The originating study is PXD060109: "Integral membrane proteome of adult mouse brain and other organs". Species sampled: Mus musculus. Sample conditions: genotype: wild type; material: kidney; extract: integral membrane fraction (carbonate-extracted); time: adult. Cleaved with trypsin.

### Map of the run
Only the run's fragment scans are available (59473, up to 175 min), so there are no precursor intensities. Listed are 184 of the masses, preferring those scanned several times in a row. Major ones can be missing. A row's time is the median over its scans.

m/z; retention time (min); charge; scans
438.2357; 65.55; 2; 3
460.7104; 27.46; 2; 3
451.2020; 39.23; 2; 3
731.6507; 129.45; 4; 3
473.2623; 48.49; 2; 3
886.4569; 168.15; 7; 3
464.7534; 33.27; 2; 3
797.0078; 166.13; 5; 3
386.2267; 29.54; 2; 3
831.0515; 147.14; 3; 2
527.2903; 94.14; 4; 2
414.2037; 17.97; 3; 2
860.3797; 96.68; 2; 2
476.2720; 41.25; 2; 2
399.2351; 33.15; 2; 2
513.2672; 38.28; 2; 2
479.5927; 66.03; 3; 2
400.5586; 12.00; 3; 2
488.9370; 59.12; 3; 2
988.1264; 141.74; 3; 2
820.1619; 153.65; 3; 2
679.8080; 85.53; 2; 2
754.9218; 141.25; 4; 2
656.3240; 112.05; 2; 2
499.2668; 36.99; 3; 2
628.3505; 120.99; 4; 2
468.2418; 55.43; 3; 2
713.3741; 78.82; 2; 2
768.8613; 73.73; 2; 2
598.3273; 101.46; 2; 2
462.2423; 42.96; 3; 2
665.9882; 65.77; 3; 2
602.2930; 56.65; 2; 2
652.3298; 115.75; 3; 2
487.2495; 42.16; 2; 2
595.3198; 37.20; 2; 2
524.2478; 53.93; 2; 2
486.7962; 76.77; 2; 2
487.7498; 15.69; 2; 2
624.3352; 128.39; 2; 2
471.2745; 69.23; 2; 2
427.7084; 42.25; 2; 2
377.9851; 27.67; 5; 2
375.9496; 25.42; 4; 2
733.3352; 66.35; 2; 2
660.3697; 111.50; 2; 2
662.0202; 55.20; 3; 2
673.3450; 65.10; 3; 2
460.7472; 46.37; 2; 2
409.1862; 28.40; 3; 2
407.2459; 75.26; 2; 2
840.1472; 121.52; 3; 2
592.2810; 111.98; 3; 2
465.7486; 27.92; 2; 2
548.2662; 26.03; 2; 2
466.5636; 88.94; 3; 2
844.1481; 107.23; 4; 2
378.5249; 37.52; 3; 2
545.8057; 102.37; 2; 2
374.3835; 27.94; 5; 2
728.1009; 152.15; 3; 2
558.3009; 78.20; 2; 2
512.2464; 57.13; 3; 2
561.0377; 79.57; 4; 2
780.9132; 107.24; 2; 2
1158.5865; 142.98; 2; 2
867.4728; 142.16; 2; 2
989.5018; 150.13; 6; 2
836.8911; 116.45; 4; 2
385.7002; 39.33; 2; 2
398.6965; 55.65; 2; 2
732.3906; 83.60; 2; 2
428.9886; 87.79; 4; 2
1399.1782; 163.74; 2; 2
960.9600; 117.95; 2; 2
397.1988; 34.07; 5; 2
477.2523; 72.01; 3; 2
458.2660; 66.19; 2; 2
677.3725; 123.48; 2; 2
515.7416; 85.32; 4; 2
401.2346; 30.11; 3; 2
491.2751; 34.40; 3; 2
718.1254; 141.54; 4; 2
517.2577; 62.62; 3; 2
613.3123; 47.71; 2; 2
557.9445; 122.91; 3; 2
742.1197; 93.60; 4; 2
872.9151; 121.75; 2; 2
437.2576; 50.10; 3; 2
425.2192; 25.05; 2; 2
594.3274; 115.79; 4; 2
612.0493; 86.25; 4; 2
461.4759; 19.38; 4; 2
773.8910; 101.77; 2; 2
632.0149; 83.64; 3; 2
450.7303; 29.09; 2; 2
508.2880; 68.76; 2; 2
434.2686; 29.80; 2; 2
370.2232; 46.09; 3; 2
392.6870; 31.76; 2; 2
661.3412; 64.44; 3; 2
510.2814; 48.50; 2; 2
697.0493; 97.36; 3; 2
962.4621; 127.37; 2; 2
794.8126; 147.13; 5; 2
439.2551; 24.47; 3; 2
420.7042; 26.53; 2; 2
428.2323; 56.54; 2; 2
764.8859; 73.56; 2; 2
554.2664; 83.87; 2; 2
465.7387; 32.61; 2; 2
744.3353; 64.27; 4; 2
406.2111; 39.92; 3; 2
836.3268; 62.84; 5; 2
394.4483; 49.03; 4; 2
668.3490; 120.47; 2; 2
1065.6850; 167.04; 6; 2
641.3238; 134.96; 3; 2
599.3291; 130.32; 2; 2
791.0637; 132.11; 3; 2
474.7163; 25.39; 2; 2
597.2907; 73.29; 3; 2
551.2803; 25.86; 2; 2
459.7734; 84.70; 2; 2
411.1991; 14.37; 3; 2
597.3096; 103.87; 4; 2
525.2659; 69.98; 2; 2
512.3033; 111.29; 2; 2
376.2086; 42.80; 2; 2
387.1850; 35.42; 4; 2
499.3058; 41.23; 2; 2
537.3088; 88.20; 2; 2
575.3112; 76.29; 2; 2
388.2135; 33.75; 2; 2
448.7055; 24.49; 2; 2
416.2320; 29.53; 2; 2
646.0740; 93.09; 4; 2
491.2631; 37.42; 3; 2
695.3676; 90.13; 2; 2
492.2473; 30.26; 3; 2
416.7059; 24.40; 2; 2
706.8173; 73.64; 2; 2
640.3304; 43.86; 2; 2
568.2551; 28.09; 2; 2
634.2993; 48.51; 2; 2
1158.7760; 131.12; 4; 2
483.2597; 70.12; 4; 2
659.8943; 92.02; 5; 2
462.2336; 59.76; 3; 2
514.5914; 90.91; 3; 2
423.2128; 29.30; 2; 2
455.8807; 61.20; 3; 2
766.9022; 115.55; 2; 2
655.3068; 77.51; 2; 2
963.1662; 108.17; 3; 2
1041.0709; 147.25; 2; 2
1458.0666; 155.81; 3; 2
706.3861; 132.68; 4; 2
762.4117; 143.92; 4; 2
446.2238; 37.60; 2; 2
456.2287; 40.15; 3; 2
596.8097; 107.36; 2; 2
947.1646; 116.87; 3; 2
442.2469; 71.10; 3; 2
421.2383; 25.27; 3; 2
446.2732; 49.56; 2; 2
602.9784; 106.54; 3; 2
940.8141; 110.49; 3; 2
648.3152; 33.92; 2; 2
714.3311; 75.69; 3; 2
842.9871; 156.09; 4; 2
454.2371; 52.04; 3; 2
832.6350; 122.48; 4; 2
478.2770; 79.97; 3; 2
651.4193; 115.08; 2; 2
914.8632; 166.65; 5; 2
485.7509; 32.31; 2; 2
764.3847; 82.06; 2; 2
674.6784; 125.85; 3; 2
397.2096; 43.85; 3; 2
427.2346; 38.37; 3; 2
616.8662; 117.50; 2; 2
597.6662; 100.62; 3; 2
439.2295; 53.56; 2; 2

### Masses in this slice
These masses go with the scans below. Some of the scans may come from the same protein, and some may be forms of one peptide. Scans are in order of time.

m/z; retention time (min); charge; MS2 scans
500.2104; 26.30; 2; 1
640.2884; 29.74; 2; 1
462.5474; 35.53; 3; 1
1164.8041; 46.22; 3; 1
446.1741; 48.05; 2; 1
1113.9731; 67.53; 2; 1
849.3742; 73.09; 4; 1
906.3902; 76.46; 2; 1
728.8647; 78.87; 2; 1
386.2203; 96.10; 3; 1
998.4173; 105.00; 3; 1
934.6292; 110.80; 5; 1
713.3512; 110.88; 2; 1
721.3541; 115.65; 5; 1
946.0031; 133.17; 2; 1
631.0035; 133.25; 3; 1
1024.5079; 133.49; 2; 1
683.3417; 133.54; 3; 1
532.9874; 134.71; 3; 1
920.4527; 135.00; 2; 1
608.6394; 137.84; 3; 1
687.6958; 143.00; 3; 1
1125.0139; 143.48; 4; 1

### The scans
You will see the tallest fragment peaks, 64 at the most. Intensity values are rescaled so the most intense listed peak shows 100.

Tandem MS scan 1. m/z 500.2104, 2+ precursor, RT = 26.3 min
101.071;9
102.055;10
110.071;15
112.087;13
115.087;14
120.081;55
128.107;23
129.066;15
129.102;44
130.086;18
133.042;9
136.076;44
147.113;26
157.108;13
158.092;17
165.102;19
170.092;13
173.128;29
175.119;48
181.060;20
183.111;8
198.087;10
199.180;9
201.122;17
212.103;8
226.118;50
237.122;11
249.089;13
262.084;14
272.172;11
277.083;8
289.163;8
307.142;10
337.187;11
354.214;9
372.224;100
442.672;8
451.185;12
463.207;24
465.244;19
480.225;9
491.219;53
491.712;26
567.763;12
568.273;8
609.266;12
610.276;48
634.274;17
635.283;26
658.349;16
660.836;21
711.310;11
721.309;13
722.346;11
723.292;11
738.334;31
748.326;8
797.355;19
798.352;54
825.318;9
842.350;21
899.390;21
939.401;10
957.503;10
Peak identities:
- y1, 175.12
- y3, 463.21
- y4, 610.28
- y5, 738.33
- b2, 262.08
- y1-H2O, 157.11
- y1-NH3, 158.09
- y5-NH3, 721.31
- b2-CH4SO, 198.09
- imm. Q, 101.07
- imm. R-NH3, 112.09
- imm. F, 120.08
- imm. C(cam), 133.04
Peptide call: NM[+15.9949]QFC[+57.0215]QR
Match confidence: 0.98
Protein: Cadherin-1 (Cdh1, P09803)

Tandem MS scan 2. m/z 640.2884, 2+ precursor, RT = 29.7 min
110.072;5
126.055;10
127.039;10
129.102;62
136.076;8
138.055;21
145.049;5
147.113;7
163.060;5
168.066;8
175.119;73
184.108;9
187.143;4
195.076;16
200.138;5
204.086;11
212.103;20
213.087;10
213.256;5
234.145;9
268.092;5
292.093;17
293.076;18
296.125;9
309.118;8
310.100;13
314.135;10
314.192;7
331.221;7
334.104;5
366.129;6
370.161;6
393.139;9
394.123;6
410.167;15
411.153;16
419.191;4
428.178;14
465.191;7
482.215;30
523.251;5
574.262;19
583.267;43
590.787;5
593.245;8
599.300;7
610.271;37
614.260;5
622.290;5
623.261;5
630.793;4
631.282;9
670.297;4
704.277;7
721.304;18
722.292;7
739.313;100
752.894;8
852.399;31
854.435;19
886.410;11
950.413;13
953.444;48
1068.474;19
Peak identities:
- y1, 175.12
- y2, 331.22
- y3, 482.22
- y4, 610.27
- y5, 739.31
- y5^2+, 370.16
- y6, 852.40
- y7, 953.44
- y8, 1068.47
- y9^2+, 583.27
- b2, 212.10
- b4, 428.18
- y2-NH3, 314.19
- y3-NH3, 465.19
- y4-NH3, 593.25
- y5-H2O, 721.30
- y5-NH3, 722.29
- y9-H2O^2+, 574.26
- b2-NH3, 195.08
- b3-H2O, 309.12
- b3-NH3, 310.10
- b4-H2O, 410.17
- b4-NH3, 411.15
- b5-H2O, 523.25
- a2, 184.11
- precursor-H2O^2+, 631.28
- int PD, 213.09
- int PDT-H2O, 296.13
- int PDT, 314.14
Peptide call: NPDTIEQC[+47.9847]RR
Match confidence: 0.90
Protein: Endoplasmic reticulum-Golgi intermediate compartment protein 3 (Ergic3, Q9CQE7)

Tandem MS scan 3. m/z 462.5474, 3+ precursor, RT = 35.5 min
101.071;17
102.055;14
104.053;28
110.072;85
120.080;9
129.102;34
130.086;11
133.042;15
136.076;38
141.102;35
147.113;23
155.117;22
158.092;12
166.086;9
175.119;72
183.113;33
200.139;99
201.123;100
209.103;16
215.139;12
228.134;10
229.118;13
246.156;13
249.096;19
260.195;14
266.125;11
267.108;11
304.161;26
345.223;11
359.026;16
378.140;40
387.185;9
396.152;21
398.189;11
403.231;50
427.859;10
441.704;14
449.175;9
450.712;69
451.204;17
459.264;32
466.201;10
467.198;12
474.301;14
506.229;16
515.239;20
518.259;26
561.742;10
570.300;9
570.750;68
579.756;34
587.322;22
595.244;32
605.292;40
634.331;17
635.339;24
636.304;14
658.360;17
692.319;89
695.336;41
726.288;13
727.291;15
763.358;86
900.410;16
Peak identities:
- y1, 175.12
- y2, 304.16
- y3, 403.23
- y4, 518.26
- y5, 605.29
- y6, 692.32
- y7, 763.36
- y8, 900.41
- y8^2+, 450.71
- y9^2+, 515.24
- y10^2+, 579.76
- y11^2+, 636.30
- b2, 228.13
- y1-NH3, 158.09
- y8-H2O^2+, 441.70
- y9-H2O^2+, 506.23
- y10-H2O^2+, 570.75
- a2, 200.14
- int VE-CO, 201.12
- int HA, 209.10
- int VE, 229.12
- int EH-H2O, 249.10
- int EH, 267.11
- int EEH-H2O, 378.14
- int EEH, 396.15
- imm. E, 102.06
- imm. H, 110.07
Peptide call: NIEEHASSDVER
Match confidence: 0.99
Protein: Ras-related protein Rab-8B (Rab8b, P61028)
Likely also present: HQEAEMAQNAVR (3+), giving b2 266.13, y3 345.22, y4 459.26, b4 466.20, y5 587.32, b5 595.24, y6 658.36, b6 726.29

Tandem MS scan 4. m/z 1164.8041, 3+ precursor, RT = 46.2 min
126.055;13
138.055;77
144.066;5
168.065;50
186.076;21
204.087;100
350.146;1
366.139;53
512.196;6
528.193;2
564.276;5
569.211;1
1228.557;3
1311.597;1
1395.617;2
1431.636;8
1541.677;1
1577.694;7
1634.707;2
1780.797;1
Peak identities: -
Peptide call: not identified

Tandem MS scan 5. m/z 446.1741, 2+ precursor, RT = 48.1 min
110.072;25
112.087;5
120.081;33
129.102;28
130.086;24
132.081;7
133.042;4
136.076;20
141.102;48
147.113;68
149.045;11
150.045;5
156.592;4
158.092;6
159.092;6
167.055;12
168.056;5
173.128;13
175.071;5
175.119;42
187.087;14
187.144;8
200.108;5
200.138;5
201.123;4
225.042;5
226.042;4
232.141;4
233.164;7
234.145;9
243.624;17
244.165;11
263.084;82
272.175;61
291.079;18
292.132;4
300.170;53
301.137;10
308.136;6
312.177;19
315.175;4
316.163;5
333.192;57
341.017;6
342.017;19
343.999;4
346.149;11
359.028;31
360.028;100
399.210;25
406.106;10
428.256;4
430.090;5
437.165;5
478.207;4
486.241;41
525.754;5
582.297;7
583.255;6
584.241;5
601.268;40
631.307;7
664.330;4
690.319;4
Peak identities:
- y1, 175.12
- y2, 312.18
- y3, 399.21
- y4, 486.24
- y4^2+, 243.62
- y5, 601.27
- y5^2+, 301.14
- b2, 291.08
- b3, 406.11
- y1-NH3, 158.09
- y5-H2O, 583.26
- y5-NH3, 584.24
- y5-H2O^2+, 292.13
- a2, 263.08
- precursor-H2O^2+, 437.17
- imm. H, 110.07
- imm. R-NH3, 112.09
- imm. F, 120.08
Peptide call: C[+39.9949]FDSSHR
Match confidence: 0.75
Protein: Ectonucleotide pyrophosphatase/phosphodiesterase family member 3 (Enpp3, Q6DYE8), if the peptide is right

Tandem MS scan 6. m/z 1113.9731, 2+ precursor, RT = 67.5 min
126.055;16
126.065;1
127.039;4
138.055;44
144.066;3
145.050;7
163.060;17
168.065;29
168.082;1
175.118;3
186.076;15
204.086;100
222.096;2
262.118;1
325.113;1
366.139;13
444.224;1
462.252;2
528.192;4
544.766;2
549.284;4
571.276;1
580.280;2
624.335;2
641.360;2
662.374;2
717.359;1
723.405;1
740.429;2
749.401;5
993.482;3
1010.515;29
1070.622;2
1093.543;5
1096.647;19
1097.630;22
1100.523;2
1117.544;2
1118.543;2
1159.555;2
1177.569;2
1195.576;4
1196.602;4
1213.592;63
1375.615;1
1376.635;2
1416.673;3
Peak identities:
- y4, 462.25
- y5, 549.28
- y6, 662.37
- y7, 749.40
- b2, 262.12
- b4-H2O, 444.22
- b7-H2O, 717.36
- HexNAc fragment, 138.06
- HexNAc fragment, 144.07
- HexNAc-2H2O, 168.07
- HexNAc-H2O, 186.08
- HexNAc, 204.09
- HexHexNAc, 366.14
- Hex2HexNAc, 528.19
- Y0, 1010.52
- Y1, 1213.59
- Y2, 1416.67
Peptide call: N[+1216.4229]FSLSSVEK
Match confidence: 0.90
Protein: Ectonucleotide pyrophosphatase/phosphodiesterase family member 3 (Enpp3, Q6DYE8)

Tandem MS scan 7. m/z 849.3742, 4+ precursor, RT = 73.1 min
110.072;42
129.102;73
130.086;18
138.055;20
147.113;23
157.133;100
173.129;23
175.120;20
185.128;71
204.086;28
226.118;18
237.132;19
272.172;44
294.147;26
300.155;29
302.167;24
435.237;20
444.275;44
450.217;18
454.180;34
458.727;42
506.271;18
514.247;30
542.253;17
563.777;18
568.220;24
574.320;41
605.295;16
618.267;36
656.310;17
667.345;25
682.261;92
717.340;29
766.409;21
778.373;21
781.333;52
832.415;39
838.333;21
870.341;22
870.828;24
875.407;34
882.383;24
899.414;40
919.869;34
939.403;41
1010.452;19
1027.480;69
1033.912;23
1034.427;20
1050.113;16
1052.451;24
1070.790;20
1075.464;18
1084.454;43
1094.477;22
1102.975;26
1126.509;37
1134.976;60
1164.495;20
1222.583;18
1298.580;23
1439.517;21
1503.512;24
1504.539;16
Peak identities:
- y1, 147.11
- y2, 294.15
- y3, 454.18
- y4, 568.22
- y5, 682.26
- y6, 781.33
- y7, 882.38
- y8, 939.40
- y12, 1503.51
- y14^2+, 870.34
- y15^2+, 919.87
- y17^2+, 1033.91
- y18^2+, 1084.45
- y19^2+, 1134.98
- y27^3+, 1070.79
- y28^3+, 1094.48
- b2, 185.13
- b3, 300.16
- b5, 542.25
- b6, 656.31
- b8, 899.41
- b8^2+, 450.22
- b9, 1027.48
- b9^2+, 514.25
- b10^2+, 563.78
- y1-H2O, 129.10
- y1-NH3, 130.09
- y5-CH4SO, 618.27
- y8-CH4SO, 875.41
- y14-CH4SO^2+, 838.33
- y18-CH4SO^2+, 1052.45
- y19-CH4SO^2+, 1102.98
- b9-NH3, 1010.45
- b11-H2O^2+, 605.30
- b23-H2O^2+, 1298.58
- a2, 157.13
- int VH, 237.13
- imm. H, 110.07
Peptide call: LADNQNKDQVTTLDVHVC[+57.0215]DC[+57.0215]EGTVNNC[+57.0215]M[+15.9949]K
Match confidence: 0.99
Protein: Cadherin-1 (Cdh1, P09803)

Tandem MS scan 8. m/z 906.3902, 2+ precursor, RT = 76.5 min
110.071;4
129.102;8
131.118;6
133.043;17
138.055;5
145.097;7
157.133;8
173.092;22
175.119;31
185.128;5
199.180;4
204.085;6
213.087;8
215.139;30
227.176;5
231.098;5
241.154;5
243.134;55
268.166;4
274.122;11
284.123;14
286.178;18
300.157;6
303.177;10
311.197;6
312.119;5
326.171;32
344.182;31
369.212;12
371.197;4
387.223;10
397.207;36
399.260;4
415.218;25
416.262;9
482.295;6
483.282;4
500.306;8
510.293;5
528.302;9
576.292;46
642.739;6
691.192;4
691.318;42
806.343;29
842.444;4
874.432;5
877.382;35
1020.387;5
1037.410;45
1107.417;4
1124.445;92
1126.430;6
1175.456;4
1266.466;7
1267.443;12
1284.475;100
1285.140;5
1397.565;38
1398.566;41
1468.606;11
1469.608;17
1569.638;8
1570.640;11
Peak identities:
- y1, 175.12
- y2, 303.18
- y3, 416.26
- y4, 576.29
- y5, 691.32
- y6, 806.34
- y7, 877.38
- y8, 1037.41
- y9, 1124.45
- y10, 1284.48
- y10^2+, 642.74
- y11, 1397.57
- y12, 1468.61
- y13, 1569.64
- b2, 243.13
- b3, 344.18
- b4, 415.22
- b5, 528.30
- y8-NH3, 1020.39
- y9-NH3, 1107.42
- y10-H2O, 1266.47
- y10-NH3, 1267.44
- b3-H2O, 326.17
- b4-H2O, 397.21
- b5-H2O, 510.29
- a2, 215.14
- a4, 387.22
- a5, 500.31
- int TA-CO, 145.10
- int AL-CO, 157.13
- int TA, 173.09
- int AL, 185.13
- int ET-H2O, 213.09
- int ET, 231.10
- int TAL-H2O, 268.17
- int LC[+57.0215], 274.12
- int TAL, 286.18
- imm. C(cam), 133.04
- y11 isotope, 1398.57
- y12 isotope, 1469.61
- y13 isotope, 1570.64
Peptide call: LETALC[+57.0215]SC[+57.0215]ADDC[+57.0215]LQR
Match confidence: 0.99
Protein: Ectonucleotide pyrophosphatase/phosphodiesterase family member 3 (Enpp3, Q6DYE8)

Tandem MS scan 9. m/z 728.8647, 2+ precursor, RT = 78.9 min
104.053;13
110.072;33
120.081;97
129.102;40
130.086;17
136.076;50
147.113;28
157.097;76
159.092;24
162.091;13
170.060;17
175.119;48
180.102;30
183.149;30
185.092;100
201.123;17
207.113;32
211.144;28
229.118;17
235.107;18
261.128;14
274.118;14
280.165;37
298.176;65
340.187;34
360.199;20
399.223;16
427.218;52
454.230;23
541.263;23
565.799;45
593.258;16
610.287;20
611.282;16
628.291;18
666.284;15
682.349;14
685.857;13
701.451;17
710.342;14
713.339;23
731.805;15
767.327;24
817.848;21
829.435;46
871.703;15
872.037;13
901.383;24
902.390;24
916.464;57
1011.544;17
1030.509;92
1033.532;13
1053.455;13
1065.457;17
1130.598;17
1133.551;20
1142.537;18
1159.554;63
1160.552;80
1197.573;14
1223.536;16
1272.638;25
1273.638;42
Peak identities:
- y1, 175.12
- y3, 360.20
- y7, 829.44
- y8, 916.46
- y9, 1030.51
- y10, 1159.55
- y11, 1272.64
- b2, 185.09
- b3, 298.18
- b4, 427.22
- b5, 541.26
- b6, 628.29
- y6-NH3, 713.34
- b3-H2O, 280.17
- b6-H2O, 610.29
- b7-NH3, 710.34
- a2, 157.10
- a4, 399.22
- int PL-CO, 183.15
- int PL, 211.14
- int PLE, 340.19
- int PLEN, 454.23
- y10 isotope, 1160.55
Peptide call: SPLENSVPC[+57.0215]LANR
Match confidence: 0.99
Protein: Anion exchange protein (Slc4a4, A0A668KM61)

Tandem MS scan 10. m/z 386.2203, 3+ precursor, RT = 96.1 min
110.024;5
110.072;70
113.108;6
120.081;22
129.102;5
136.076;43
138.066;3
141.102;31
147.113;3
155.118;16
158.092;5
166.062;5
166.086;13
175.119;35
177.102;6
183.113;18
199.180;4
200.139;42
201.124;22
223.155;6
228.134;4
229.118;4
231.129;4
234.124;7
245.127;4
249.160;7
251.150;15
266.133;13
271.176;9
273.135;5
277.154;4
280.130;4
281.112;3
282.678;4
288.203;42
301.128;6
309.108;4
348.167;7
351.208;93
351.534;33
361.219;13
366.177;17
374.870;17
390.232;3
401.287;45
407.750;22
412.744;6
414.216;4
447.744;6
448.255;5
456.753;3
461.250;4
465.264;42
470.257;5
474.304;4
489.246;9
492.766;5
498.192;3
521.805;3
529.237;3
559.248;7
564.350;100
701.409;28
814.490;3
Peak identities:
- y1, 175.12
- y2, 288.20
- y3, 401.29
- y4, 564.35
- y4^2+, 282.68
- y5, 701.41
- y5^2+, 351.21
- y6, 814.49
- y6^2+, 407.75
- y7^2+, 465.26
- y8^2+, 521.81
- b2, 228.13
- y1-NH3, 158.09
- y2-NH3, 271.18
- y7-NH3^2+, 456.75
- a2, 200.14
- int ID-CO, 201.12
- int LH-CO, 223.16
- int ID, 229.12
- int YI-CO, 249.16
- int LH, 251.15
- int HY-CO, 273.14
- int YI, 277.15
- int HY, 301.13
- int DLH, 366.18
- int LHY, 414.22
- int DLHY, 529.24
- imm. H, 110.07
- imm. Y, 136.08
Peptide call: NIDLHYIIR
Match confidence: 0.99
Protein: E3 ubiquitin-protein ligase MARCHF6 (Marchf6, Q6ZQ89)

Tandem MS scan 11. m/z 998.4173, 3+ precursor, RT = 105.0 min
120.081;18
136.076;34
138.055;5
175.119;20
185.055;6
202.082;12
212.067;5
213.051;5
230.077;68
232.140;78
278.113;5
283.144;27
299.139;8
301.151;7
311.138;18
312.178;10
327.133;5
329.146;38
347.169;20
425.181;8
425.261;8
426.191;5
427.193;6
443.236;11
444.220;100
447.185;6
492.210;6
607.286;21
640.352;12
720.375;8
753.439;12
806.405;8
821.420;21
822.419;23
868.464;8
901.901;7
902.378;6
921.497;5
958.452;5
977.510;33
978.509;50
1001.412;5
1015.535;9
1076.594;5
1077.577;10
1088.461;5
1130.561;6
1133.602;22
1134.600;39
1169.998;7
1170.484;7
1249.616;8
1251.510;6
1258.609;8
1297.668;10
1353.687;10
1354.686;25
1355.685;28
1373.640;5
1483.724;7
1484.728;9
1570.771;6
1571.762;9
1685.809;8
Peak identities:
- y1, 175.12
- y2, 312.18
- y3, 425.26
- y5, 640.35
- y6, 753.44
- y7, 868.46
- y8, 1015.54
- y9, 1130.56
- y10, 1258.61
- y11, 1373.64
- y16^2+, 901.90
- y19^2+, 1088.46
- y20^2+, 1170.00
- y21^2+, 1251.51
- b2, 230.08
- b3, 329.15
- b4, 492.21
- b2-H2O, 212.07
- b2-NH3, 213.05
- b3-H2O, 311.14
- a2, 202.08
- a3, 301.15
- imm. F, 120.08
- imm. Y, 136.08
Peptide call: DNVYYYDEEGGGEEDQDFDLSQLHR
Match confidence: 0.99
Protein: Cadherin-1 (Cdh1, P09803)

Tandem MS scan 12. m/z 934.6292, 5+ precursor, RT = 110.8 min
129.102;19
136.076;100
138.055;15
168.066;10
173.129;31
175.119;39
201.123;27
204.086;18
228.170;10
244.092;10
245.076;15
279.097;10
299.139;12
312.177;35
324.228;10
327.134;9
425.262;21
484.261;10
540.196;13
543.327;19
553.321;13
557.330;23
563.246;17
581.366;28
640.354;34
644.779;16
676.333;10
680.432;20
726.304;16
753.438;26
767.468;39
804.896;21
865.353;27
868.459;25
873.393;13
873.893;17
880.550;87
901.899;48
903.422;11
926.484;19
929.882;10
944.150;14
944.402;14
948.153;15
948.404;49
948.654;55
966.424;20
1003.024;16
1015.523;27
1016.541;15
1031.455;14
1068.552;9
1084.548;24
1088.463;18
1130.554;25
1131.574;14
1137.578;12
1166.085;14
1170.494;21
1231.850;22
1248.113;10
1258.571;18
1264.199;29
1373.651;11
Against scan 11, the neutral mass is about 1675.88 Da heavier. Recurring here: that scan's y5, y6, y7, y8, y9, y11, y16^2+ and y19^2+.
Peak identities:
- y1, 175.12
- y2, 312.18
- y3, 425.26
- y4, 553.32
- y5, 640.35
- y6, 753.44
- y7, 868.46
- y8, 1015.52
- y9, 1130.55
- y11, 1373.65
- y15^2+, 873.39
- y16^2+, 901.90
- y17^2+, 966.42
- y19^2+, 1088.46
- b2, 201.12
- b5, 557.33
- b7, 767.47
- b8, 880.55
- b18^2+, 1003.02
- b19^2+, 1084.55
- b20^2+, 1166.09
- a2, 173.13
- int VK, 228.17
- int DQ, 244.09
- int DE, 245.08
- int YD, 279.10
- int YY-CO, 299.14
- int PLL, 324.23
- int YY, 327.13
- int PPDDD, 540.20
- imm. Y, 136.08
- y15^2+ isotope, 873.89
Peptide call: TVVKEPLLPPDDDTRDNVYYYDEEGGGEEDQDFDLSQLHR
Match confidence: 0.99
Protein: Cadherin-1 (Cdh1, P09803)

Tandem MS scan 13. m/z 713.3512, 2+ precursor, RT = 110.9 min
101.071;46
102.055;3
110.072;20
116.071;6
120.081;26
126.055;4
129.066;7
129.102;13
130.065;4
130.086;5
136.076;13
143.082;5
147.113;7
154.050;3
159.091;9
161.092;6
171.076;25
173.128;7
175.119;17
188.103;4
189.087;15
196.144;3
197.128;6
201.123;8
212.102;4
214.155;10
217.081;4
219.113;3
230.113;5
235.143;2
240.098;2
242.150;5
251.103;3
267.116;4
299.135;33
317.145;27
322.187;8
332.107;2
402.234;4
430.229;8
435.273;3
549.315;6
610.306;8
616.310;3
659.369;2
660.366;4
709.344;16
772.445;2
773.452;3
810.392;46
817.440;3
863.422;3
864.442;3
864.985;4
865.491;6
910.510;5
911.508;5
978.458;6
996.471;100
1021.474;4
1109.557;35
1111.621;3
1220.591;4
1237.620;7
Peak identities:
- y1, 175.12
- y2, 322.19
- y3, 435.27
- y4, 549.32
- y5, 709.34
- y6, 810.39
- y7, 996.47
- y8, 1109.56
- y9, 1237.62
- b2, 189.09
- b3, 317.15
- b4, 430.23
- b5, 616.31
- y7-H2O, 978.46
- y9-NH3, 1220.59
- y9-H2O^2+, 610.31
- b2-H2O, 171.08
- b3-H2O, 299.14
- a2, 161.09
- a4, 402.23
- int TQ-H2O, 212.10
- int QI-CO, 214.16
- int TQ, 230.11
- int QI, 242.15
- imm. Q, 101.07
- imm. F, 120.08
- imm. W, 159.09
Peptide call: STQIWTC[+57.0215]NLFR
Match confidence: 0.99
Protein: Ectonucleotide pyrophosphatase/phosphodiesterase family member 3 (Enpp3, Q6DYE8)

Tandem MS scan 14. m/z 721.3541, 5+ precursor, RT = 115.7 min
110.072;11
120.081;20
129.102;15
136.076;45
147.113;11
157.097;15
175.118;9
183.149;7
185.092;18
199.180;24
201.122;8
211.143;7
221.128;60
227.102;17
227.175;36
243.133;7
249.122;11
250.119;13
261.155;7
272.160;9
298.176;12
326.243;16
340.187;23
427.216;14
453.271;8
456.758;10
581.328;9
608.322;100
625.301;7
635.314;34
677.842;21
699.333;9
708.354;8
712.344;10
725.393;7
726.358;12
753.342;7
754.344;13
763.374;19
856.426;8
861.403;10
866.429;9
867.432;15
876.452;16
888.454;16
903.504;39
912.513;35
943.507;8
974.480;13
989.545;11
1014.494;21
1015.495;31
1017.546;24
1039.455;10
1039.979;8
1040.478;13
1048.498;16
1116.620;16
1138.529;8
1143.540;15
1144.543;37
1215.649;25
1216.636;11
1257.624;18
Peak identities:
- y1, 147.11
- y2, 261.16
- y6, 725.39
- y7, 888.45
- y18^2+, 1048.50
- y18^3+, 699.33
- b2, 249.12
- b8, 974.48
- b15^2+, 867.43
- y1-H2O, 129.10
- y18-NH3^2+, 1039.98
- a2, 221.13
- int TGL, 272.16
- int PNHYTI, 726.36
- imm. H, 110.07
- imm. F, 120.08
- imm. Y, 136.08
- y18-NH3^2+ isotope, 1040.48
Peptide call: TFPNHYTIVTGLYPESHGIIDNNMYDVHLNK
Match confidence: 0.90
Protein: Ectonucleotide pyrophosphatase/phosphodiesterase family member 3 (Enpp3, Q6DYE8)

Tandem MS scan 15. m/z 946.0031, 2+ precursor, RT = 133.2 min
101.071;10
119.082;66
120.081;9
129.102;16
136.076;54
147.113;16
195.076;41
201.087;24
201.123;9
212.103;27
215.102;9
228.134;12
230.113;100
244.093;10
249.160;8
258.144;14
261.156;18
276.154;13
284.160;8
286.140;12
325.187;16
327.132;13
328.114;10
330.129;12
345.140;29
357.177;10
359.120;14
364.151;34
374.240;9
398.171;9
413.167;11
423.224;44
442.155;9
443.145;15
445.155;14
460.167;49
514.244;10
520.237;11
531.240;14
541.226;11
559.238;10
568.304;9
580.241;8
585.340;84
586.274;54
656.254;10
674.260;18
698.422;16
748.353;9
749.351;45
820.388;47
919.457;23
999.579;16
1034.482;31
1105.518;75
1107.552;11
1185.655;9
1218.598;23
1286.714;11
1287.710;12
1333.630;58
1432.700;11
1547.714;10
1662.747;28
Peak identities:
- y1, 147.11
- y2, 261.16
- y3, 374.24
- y5, 585.34
- y6, 698.42
- y9, 999.58
- y10, 1185.66
- y11, 1286.71
- b2, 201.09
- b3, 364.15
- y1-H2O, 129.10
- y5-NH3, 568.30
- int LPN, 325.19
- imm. Q, 101.07
- imm. Y, 136.08
- y11 isotope, 1287.71
Peptide call: AEYLQTWSTLLPNINK
Match confidence: 0.99
Protein: Ectonucleotide pyrophosphatase/phosphodiesterase family member 3 (Enpp3, Q6DYE8)
Likely also present: TQDDVDIADVAYYFEK (2+), giving b2 230.11, y2 276.15, b3 345.14, y3 423.22, b4 460.17, b5 559.24, b6 674.26, y5 749.35, y6 820.39, y7 919.46, y8 1034.48, y9 1105.52, y10 1218.60, y11 1333.63, y12 1432.70, y14 1662.75

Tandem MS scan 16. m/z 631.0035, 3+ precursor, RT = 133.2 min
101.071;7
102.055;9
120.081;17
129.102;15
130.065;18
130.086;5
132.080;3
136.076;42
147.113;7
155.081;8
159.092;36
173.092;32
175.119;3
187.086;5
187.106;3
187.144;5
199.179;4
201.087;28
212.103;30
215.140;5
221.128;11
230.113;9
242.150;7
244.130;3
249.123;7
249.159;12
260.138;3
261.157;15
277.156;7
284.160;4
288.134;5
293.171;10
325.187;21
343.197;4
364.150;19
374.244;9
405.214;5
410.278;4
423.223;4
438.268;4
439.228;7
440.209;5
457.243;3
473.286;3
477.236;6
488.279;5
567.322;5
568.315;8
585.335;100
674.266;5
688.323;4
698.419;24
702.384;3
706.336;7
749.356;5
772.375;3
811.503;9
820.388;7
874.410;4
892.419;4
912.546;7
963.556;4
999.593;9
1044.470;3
Same neutral mass as scan 15, at another charge and at about the same time. Shared peaks include scan 15's b2, b3, y1, y2, y3, y5, y6 and y9.
Peak identities:
- y1, 147.11
- y2, 261.16
- y3, 374.24
- y4, 488.28
- y5, 585.34
- y5^2+, 293.17
- y6, 698.42
- y7, 811.50
- y8, 912.55
- y9, 999.59
- b2, 201.09
- b3, 364.15
- b4, 477.24
- b6, 706.34
- b7, 892.42
- y1-H2O, 129.10
- y1-NH3, 130.09
- y2-NH3, 244.13
- y5-NH3, 568.32
- b6-H2O, 688.32
- b7-H2O, 874.41
- a2, 173.09
- int TL-CO, 187.14
- int PN, 212.10
- int TL, 215.14
- int QT, 230.11
- int LQ, 242.15
- int YL-CO, 249.16
- int TW-CO, 260.14
- int YL, 277.16
- int TW, 288.13
- int LPN, 325.19
- int LQT, 343.20
- int YLQ, 405.21
- int LLPN, 438.27
- int PNIN, 439.23
- imm. Q, 101.07
- imm. E, 102.06
- imm. Y, 136.08
- imm. W, 159.09
Peptide call: AEYLQTWSTLLPNINK
Match confidence: 0.99
Protein: Ectonucleotide pyrophosphatase/phosphodiesterase family member 3 (Enpp3, Q6DYE8)

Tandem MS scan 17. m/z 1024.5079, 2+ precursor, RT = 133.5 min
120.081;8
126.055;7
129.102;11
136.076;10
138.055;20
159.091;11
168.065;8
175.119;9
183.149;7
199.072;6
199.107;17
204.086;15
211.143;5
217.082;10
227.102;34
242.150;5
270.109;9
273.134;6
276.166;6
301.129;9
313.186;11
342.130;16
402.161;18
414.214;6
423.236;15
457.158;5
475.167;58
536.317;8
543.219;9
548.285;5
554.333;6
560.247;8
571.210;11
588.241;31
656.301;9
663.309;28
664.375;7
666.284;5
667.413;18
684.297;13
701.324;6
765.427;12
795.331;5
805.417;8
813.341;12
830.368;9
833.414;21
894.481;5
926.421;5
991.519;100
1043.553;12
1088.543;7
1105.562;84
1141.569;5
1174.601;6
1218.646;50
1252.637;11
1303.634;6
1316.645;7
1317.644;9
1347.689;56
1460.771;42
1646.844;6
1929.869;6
Peak identities:
- y1, 175.12
- y2, 276.17
- y3, 423.24
- y4, 536.32
- y6, 664.38
- y7, 765.43
- y9, 991.52
- y10, 1105.56
- y11, 1218.65
- y12, 1347.69
- y13, 1460.77
- y14, 1646.84
- b2, 217.08
- b4, 402.16
- b5, 588.24
- b6, 701.32
- b7, 830.37
- y10-NH3, 1088.54
- b2-H2O, 199.07
- b3-H2O, 270.11
- b5-NH3, 571.21
- b6-NH3, 684.30
- b7-NH3, 813.34
- b8-NH3, 926.42
- a5, 560.25
- int PE-CO, 199.11
- int PE, 227.10
- int GAI, 242.15
- int NW-CO, 273.13
- int NW, 301.13
- int NWL, 414.21
- imm. F, 120.08
- imm. W, 159.09
Peptide call: DTANWLEINPETGAIFTR
Match confidence: 0.99
Protein: Cadherin-1 (Cdh1, P09803)

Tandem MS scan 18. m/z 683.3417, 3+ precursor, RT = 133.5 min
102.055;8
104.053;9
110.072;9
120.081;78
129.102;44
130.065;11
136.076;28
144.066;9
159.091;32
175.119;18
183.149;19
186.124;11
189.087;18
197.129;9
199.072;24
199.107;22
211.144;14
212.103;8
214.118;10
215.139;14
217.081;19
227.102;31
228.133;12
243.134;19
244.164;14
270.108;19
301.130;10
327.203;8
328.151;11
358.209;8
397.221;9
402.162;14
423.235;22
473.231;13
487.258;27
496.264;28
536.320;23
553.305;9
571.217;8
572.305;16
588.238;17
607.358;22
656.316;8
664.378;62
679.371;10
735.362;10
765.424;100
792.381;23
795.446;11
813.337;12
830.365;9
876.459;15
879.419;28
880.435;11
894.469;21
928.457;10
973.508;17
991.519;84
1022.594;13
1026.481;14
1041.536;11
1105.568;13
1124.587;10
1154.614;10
The same neutral mass as scan 17, at another charge and at about the same time. Shared peaks include scan 17's b7, y1, y3, y4, y6, y7, y9 and y10.
Peak identities:
- y1, 175.12
- y3, 423.24
- y4, 536.32
- y5, 607.36
- y6, 664.38
- y7, 765.42
- y8, 894.47
- y9, 991.52
- y9^2+, 496.26
- y10, 1105.57
- b2, 217.08
- b4, 402.16
- b5, 588.24
- b7, 830.37
- y8-H2O, 876.46
- y9-H2O, 973.51
- y9-H2O^2+, 487.26
- b2-H2O, 199.07
- b3-H2O, 270.11
- b5-NH3, 571.22
- b7-NH3, 813.34
- a2, 189.09
- int PE-CO, 199.11
- int NP, 212.10
- int LE-CO, 215.14
- int PE, 227.10
- int IN, 228.13
- int LE, 243.13
- int NW, 301.13
- int PET, 328.15
- imm. E, 102.06
- imm. F, 120.08
- imm. W, 159.09
Peptide call: DTANWLEINPETGAIFTR
Match confidence: 0.99
Protein: Cadherin-1 (Cdh1, P09803)

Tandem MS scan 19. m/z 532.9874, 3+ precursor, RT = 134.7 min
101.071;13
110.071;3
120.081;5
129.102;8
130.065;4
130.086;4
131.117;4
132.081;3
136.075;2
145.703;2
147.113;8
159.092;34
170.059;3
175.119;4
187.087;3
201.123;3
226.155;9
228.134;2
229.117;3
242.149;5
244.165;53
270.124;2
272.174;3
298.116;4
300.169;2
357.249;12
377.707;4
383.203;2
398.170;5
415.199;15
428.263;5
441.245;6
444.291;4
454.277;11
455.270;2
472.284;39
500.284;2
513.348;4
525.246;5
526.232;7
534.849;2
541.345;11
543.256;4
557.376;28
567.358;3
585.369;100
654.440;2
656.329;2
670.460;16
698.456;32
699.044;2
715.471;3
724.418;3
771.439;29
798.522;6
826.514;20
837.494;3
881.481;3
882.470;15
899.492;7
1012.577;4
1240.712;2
Peak identities:
- y1, 147.11
- y2, 244.17
- y3, 357.25
- y6, 771.44
- y7, 899.49
- b4, 472.28
- b5, 585.37
- b6, 698.46
- b7, 826.51
- b8, 1012.58
- b10, 1240.71
- y1-H2O, 129.10
- y1-NH3, 130.09
- y2-H2O, 226.16
- y6-NH3^2+, 377.71
- y7-H2O, 881.48
- y7-NH3, 882.47
- y7-H2O^2+, 441.25
- b4-H2O, 454.28
- b4-NH3^2+, 228.13
- b5-H2O, 567.36
- a4, 444.29
- a5, 557.38
- a6, 670.46
- a7, 798.52
- int LD-CO, 201.12
- int LD, 229.12
- int LQ, 242.15
- int WL-CO, 272.17
- int WL, 300.17
- int WLD, 415.20
- int QWLD, 543.26
- imm. Q, 101.07
- imm. W, 159.09
Peptide call: RITTLLQWLDLPK
Match confidence: 0.99
Protein: Ectonucleotide pyrophosphatase/phosphodiesterase family member 3 (Enpp3, Q6DYE8)

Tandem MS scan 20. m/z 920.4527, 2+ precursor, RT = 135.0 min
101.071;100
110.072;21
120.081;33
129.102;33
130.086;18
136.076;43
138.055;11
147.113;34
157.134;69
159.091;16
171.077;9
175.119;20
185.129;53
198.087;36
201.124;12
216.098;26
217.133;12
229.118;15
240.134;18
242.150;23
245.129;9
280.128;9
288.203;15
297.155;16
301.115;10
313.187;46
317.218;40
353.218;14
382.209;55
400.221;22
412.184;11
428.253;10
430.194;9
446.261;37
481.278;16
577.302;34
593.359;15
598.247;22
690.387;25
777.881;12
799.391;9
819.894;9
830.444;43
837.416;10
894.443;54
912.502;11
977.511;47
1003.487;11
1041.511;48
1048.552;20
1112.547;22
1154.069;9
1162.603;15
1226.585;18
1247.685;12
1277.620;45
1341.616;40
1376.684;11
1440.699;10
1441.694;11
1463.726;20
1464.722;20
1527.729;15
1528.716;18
Peak identities:
- y1, 147.11
- y3, 317.22
- y4, 446.26
- y5, 577.30
- y6, 690.39
- y7, 837.42
- y8, 894.44
- y9, 1041.51
- y10, 1112.55
- y11, 1226.59
- y12, 1341.62
- y14, 1527.73
- b2, 185.13
- b3, 313.19
- b4, 400.22
- b8, 799.39
- b10, 1003.49
- y1-H2O, 129.10
- y1-NH3, 130.09
- y4-H2O, 428.25
- y8-CH4SO, 830.44
- y9-CH4SO, 977.51
- y10-CH4SO, 1048.55
- y12-CH4SO, 1277.62
- y13-CH4SO, 1376.68
- y14-CH4SO, 1463.73
- b4-H2O, 382.21
- b5-H2O, 481.28
- a2, 157.13
- int QS-H2O, 198.09
- int QS, 216.10
- int LQ, 242.15
- int DNA, 301.12
- int QSVD, 430.19
- imm. Q, 101.07
- imm. F, 120.08
- y14-CH4SO isotope, 1464.72
Peptide call: ALQSVDNAFGM[+15.9949]LMEGLK
Match confidence: 0.99
Protein: Ectonucleotide pyrophosphatase/phosphodiesterase family member 3 (Enpp3, Q6DYE8)

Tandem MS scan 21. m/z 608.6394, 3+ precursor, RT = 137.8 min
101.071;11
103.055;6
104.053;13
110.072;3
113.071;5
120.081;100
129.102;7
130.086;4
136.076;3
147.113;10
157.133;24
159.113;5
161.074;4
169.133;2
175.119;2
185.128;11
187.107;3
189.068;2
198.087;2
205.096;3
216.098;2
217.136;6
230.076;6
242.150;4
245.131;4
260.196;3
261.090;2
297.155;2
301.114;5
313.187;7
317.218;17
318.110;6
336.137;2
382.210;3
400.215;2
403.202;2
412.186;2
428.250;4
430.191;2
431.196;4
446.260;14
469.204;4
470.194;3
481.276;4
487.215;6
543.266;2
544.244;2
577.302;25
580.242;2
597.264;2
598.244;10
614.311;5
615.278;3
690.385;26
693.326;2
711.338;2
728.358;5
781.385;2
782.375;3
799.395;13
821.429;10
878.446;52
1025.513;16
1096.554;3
Compared with scan 20, the neutral mass is about 15.99 Da lighter. Shared peaks include that scan's b3, b4, b8, y1, y3, y4, y5 and y6. Moved by the same mass: scan 20's y7 to 821.43, y8 to 878.45, y9 to 1025.51, y10 to 1096.55.
Peak identities:
- y1, 147.11
- y2, 260.20
- y3, 317.22
- y3^2+, 159.11
- y4, 446.26
- y5, 577.30
- y6, 690.39
- y7, 821.43
- y8, 878.45
- y9, 1025.51
- y10, 1096.55
- b2, 185.13
- b3, 313.19
- b4, 400.22
- b6, 614.31
- b7, 728.36
- b8, 799.40
- y1-H2O, 129.10
- y1-NH3, 130.09
- y4-H2O, 428.25
- b4-H2O, 382.21
- b5-H2O, 481.28
- b8-H2O, 781.39
- a2, 157.13
- int GM-CO, 161.07
- int SV, 187.11
- int GM, 189.07
- int QS-H2O, 198.09
- int FG, 205.10
- int QS, 216.10
- int ML-CO, 217.14
- int DN, 230.08
- int LQ, 242.15
- int ML, 245.13
- int ME, 261.09
- int DNA, 301.11
- int MEG, 318.11
- int FGM, 336.14
- int QSVD, 430.19
- int LMEG, 431.20
- imm. Q, 101.07
- imm. M, 104.05
- imm. F, 120.08
Peptide call: ALQSVDNAFGMLMEGLK
Match confidence: 0.99
Protein: Ectonucleotide pyrophosphatase/phosphodiesterase family member 3 (Enpp3, Q6DYE8)

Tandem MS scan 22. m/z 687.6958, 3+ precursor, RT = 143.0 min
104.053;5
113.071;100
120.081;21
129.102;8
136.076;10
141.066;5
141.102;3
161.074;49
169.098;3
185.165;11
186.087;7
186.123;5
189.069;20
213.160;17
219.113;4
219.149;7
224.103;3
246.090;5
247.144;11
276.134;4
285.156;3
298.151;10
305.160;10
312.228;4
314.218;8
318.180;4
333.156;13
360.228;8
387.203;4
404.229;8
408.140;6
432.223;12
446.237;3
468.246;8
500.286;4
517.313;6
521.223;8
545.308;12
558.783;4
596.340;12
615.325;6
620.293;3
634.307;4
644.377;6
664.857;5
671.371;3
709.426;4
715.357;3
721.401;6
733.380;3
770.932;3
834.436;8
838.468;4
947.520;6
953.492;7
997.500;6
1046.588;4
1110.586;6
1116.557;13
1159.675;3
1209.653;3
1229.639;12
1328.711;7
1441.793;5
Peak identities: -
Peptide call: not identified

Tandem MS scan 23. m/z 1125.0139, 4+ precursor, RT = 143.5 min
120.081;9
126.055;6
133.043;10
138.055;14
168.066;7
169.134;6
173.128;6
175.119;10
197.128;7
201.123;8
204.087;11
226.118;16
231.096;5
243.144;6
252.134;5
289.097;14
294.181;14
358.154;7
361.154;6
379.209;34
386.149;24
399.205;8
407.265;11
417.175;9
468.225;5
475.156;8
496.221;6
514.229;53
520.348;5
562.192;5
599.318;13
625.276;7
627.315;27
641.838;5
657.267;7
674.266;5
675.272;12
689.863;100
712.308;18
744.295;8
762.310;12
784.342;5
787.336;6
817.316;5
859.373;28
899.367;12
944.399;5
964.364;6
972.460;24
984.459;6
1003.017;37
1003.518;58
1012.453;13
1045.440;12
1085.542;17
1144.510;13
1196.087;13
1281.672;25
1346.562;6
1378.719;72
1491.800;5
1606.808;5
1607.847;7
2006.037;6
Peak identities:
- y1, 175.12
- y3, 379.21
- y5, 625.28
- y6, 712.31
- y8, 972.46
- y9, 1085.54
- y11, 1281.67
- y12, 1378.72
- y12^2+, 689.86
- y13, 1491.80
- y18^2+, 1003.02
- b2, 201.12
- b3, 361.15
- b6, 675.27
- b7, 762.31
- b9, 1045.44
- b10, 1144.51
- b6-H2O, 657.27
- b7-H2O, 744.30
- a2, 173.13
- int PV-CO, 169.13
- int PV, 197.13
- int PQ, 226.12
- int TE, 231.10
- int PPG, 252.13
- int C[+57.0215]Q, 289.10
- int PPV, 294.18
- int PQC[+57.0215], 386.15
- int PPGF, 399.21
- int LPPV, 407.27
- int PGFD, 417.18
- int PPGFD, 514.23
- int PPVIL, 520.35
- int PPGFDL, 627.32
- imm. F, 120.08
- imm. C(cam), 133.04
- y18^2+ isotope, 1003.52
Peptide call: TVC[+57.0215]QGESPWVTEAC[+57.0215]ASSQEPQC[+57.0215]PPGFDLPPVILFSMDGFR
Match confidence: 0.90
Protein: Ectonucleotide pyrophosphatase/phosphodiesterase family member 3 (Enpp3, Q6DYE8)

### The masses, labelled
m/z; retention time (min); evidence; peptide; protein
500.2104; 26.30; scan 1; NM[+15.9949]QFC[+57.0215]QR; Cdh1
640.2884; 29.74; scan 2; NPDTIEQC[+47.9847]RR; Ergic3
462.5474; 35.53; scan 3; NIEEHASSDVER; Rab8b
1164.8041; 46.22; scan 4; unknown; -
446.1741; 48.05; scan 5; C[+39.9949]FDSSHR (uncertain); Enpp3, if the peptide is right
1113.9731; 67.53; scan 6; N[+1216.4229]FSLSSVEK; Enpp3
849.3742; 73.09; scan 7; LADNQNKDQVTTLDVHVC[+57.0215]DC[+57.0215]EGTVNNC[+57.0215]M[+15.9949]K; Cdh1
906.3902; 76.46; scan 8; LETALC[+57.0215]SC[+57.0215]ADDC[+57.0215]LQR; Enpp3
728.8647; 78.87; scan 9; SPLENSVPC[+57.0215]LANR; Slc4a4
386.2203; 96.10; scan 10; NIDLHYIIR; Marchf6
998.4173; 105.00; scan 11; DNVYYYDEEGGGEEDQDFDLSQLHR; Cdh1
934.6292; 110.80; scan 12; TVVKEPLLPPDDDTRDNVYYYDEEGGGEEDQDFDLSQLHR; Cdh1
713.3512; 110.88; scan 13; STQIWTC[+57.0215]NLFR; Enpp3
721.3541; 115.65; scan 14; TFPNHYTIVTGLYPESHGIIDNNMYDVHLNK; Enpp3
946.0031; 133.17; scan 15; AEYLQTWSTLLPNINK; Enpp3
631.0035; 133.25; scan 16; AEYLQTWSTLLPNINK; Enpp3
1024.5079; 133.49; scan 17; DTANWLEINPETGAIFTR; Cdh1
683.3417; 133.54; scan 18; DTANWLEINPETGAIFTR; Cdh1
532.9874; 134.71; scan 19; RITTLLQWLDLPK; Enpp3
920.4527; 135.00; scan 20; ALQSVDNAFGM[+15.9949]LMEGLK; Enpp3
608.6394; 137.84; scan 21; ALQSVDNAFGMLMEGLK; Enpp3
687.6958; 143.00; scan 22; unknown; -
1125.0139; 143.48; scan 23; TVC[+57.0215]QGESPWVTEAC[+57.0215]ASSQEPQC[+57.0215]PPGFDLPPVILFSMDGFR; Enpp3

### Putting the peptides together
- Scans 1, 7, 11, 12, 17 and 18: 5 peptides of Cadherin-1 (Cdh1, P09803). These scans cover residues 530-547, 601-607, 671-699 and 737-776 of its 884 residues.
- Scans 6, 8, 13, 14, 15, 16, 19, 20, 21 and 23: 8 peptides of Ectonucleotide pyrophosphatase/phosphodiesterase family member 3 (Enpp3, Q6DYE8). These scans cover residues 92-102, 108-122, 131-186, 205-244, 298-310 and 341-357 of its 874 residues. Scan 5 may belong here too.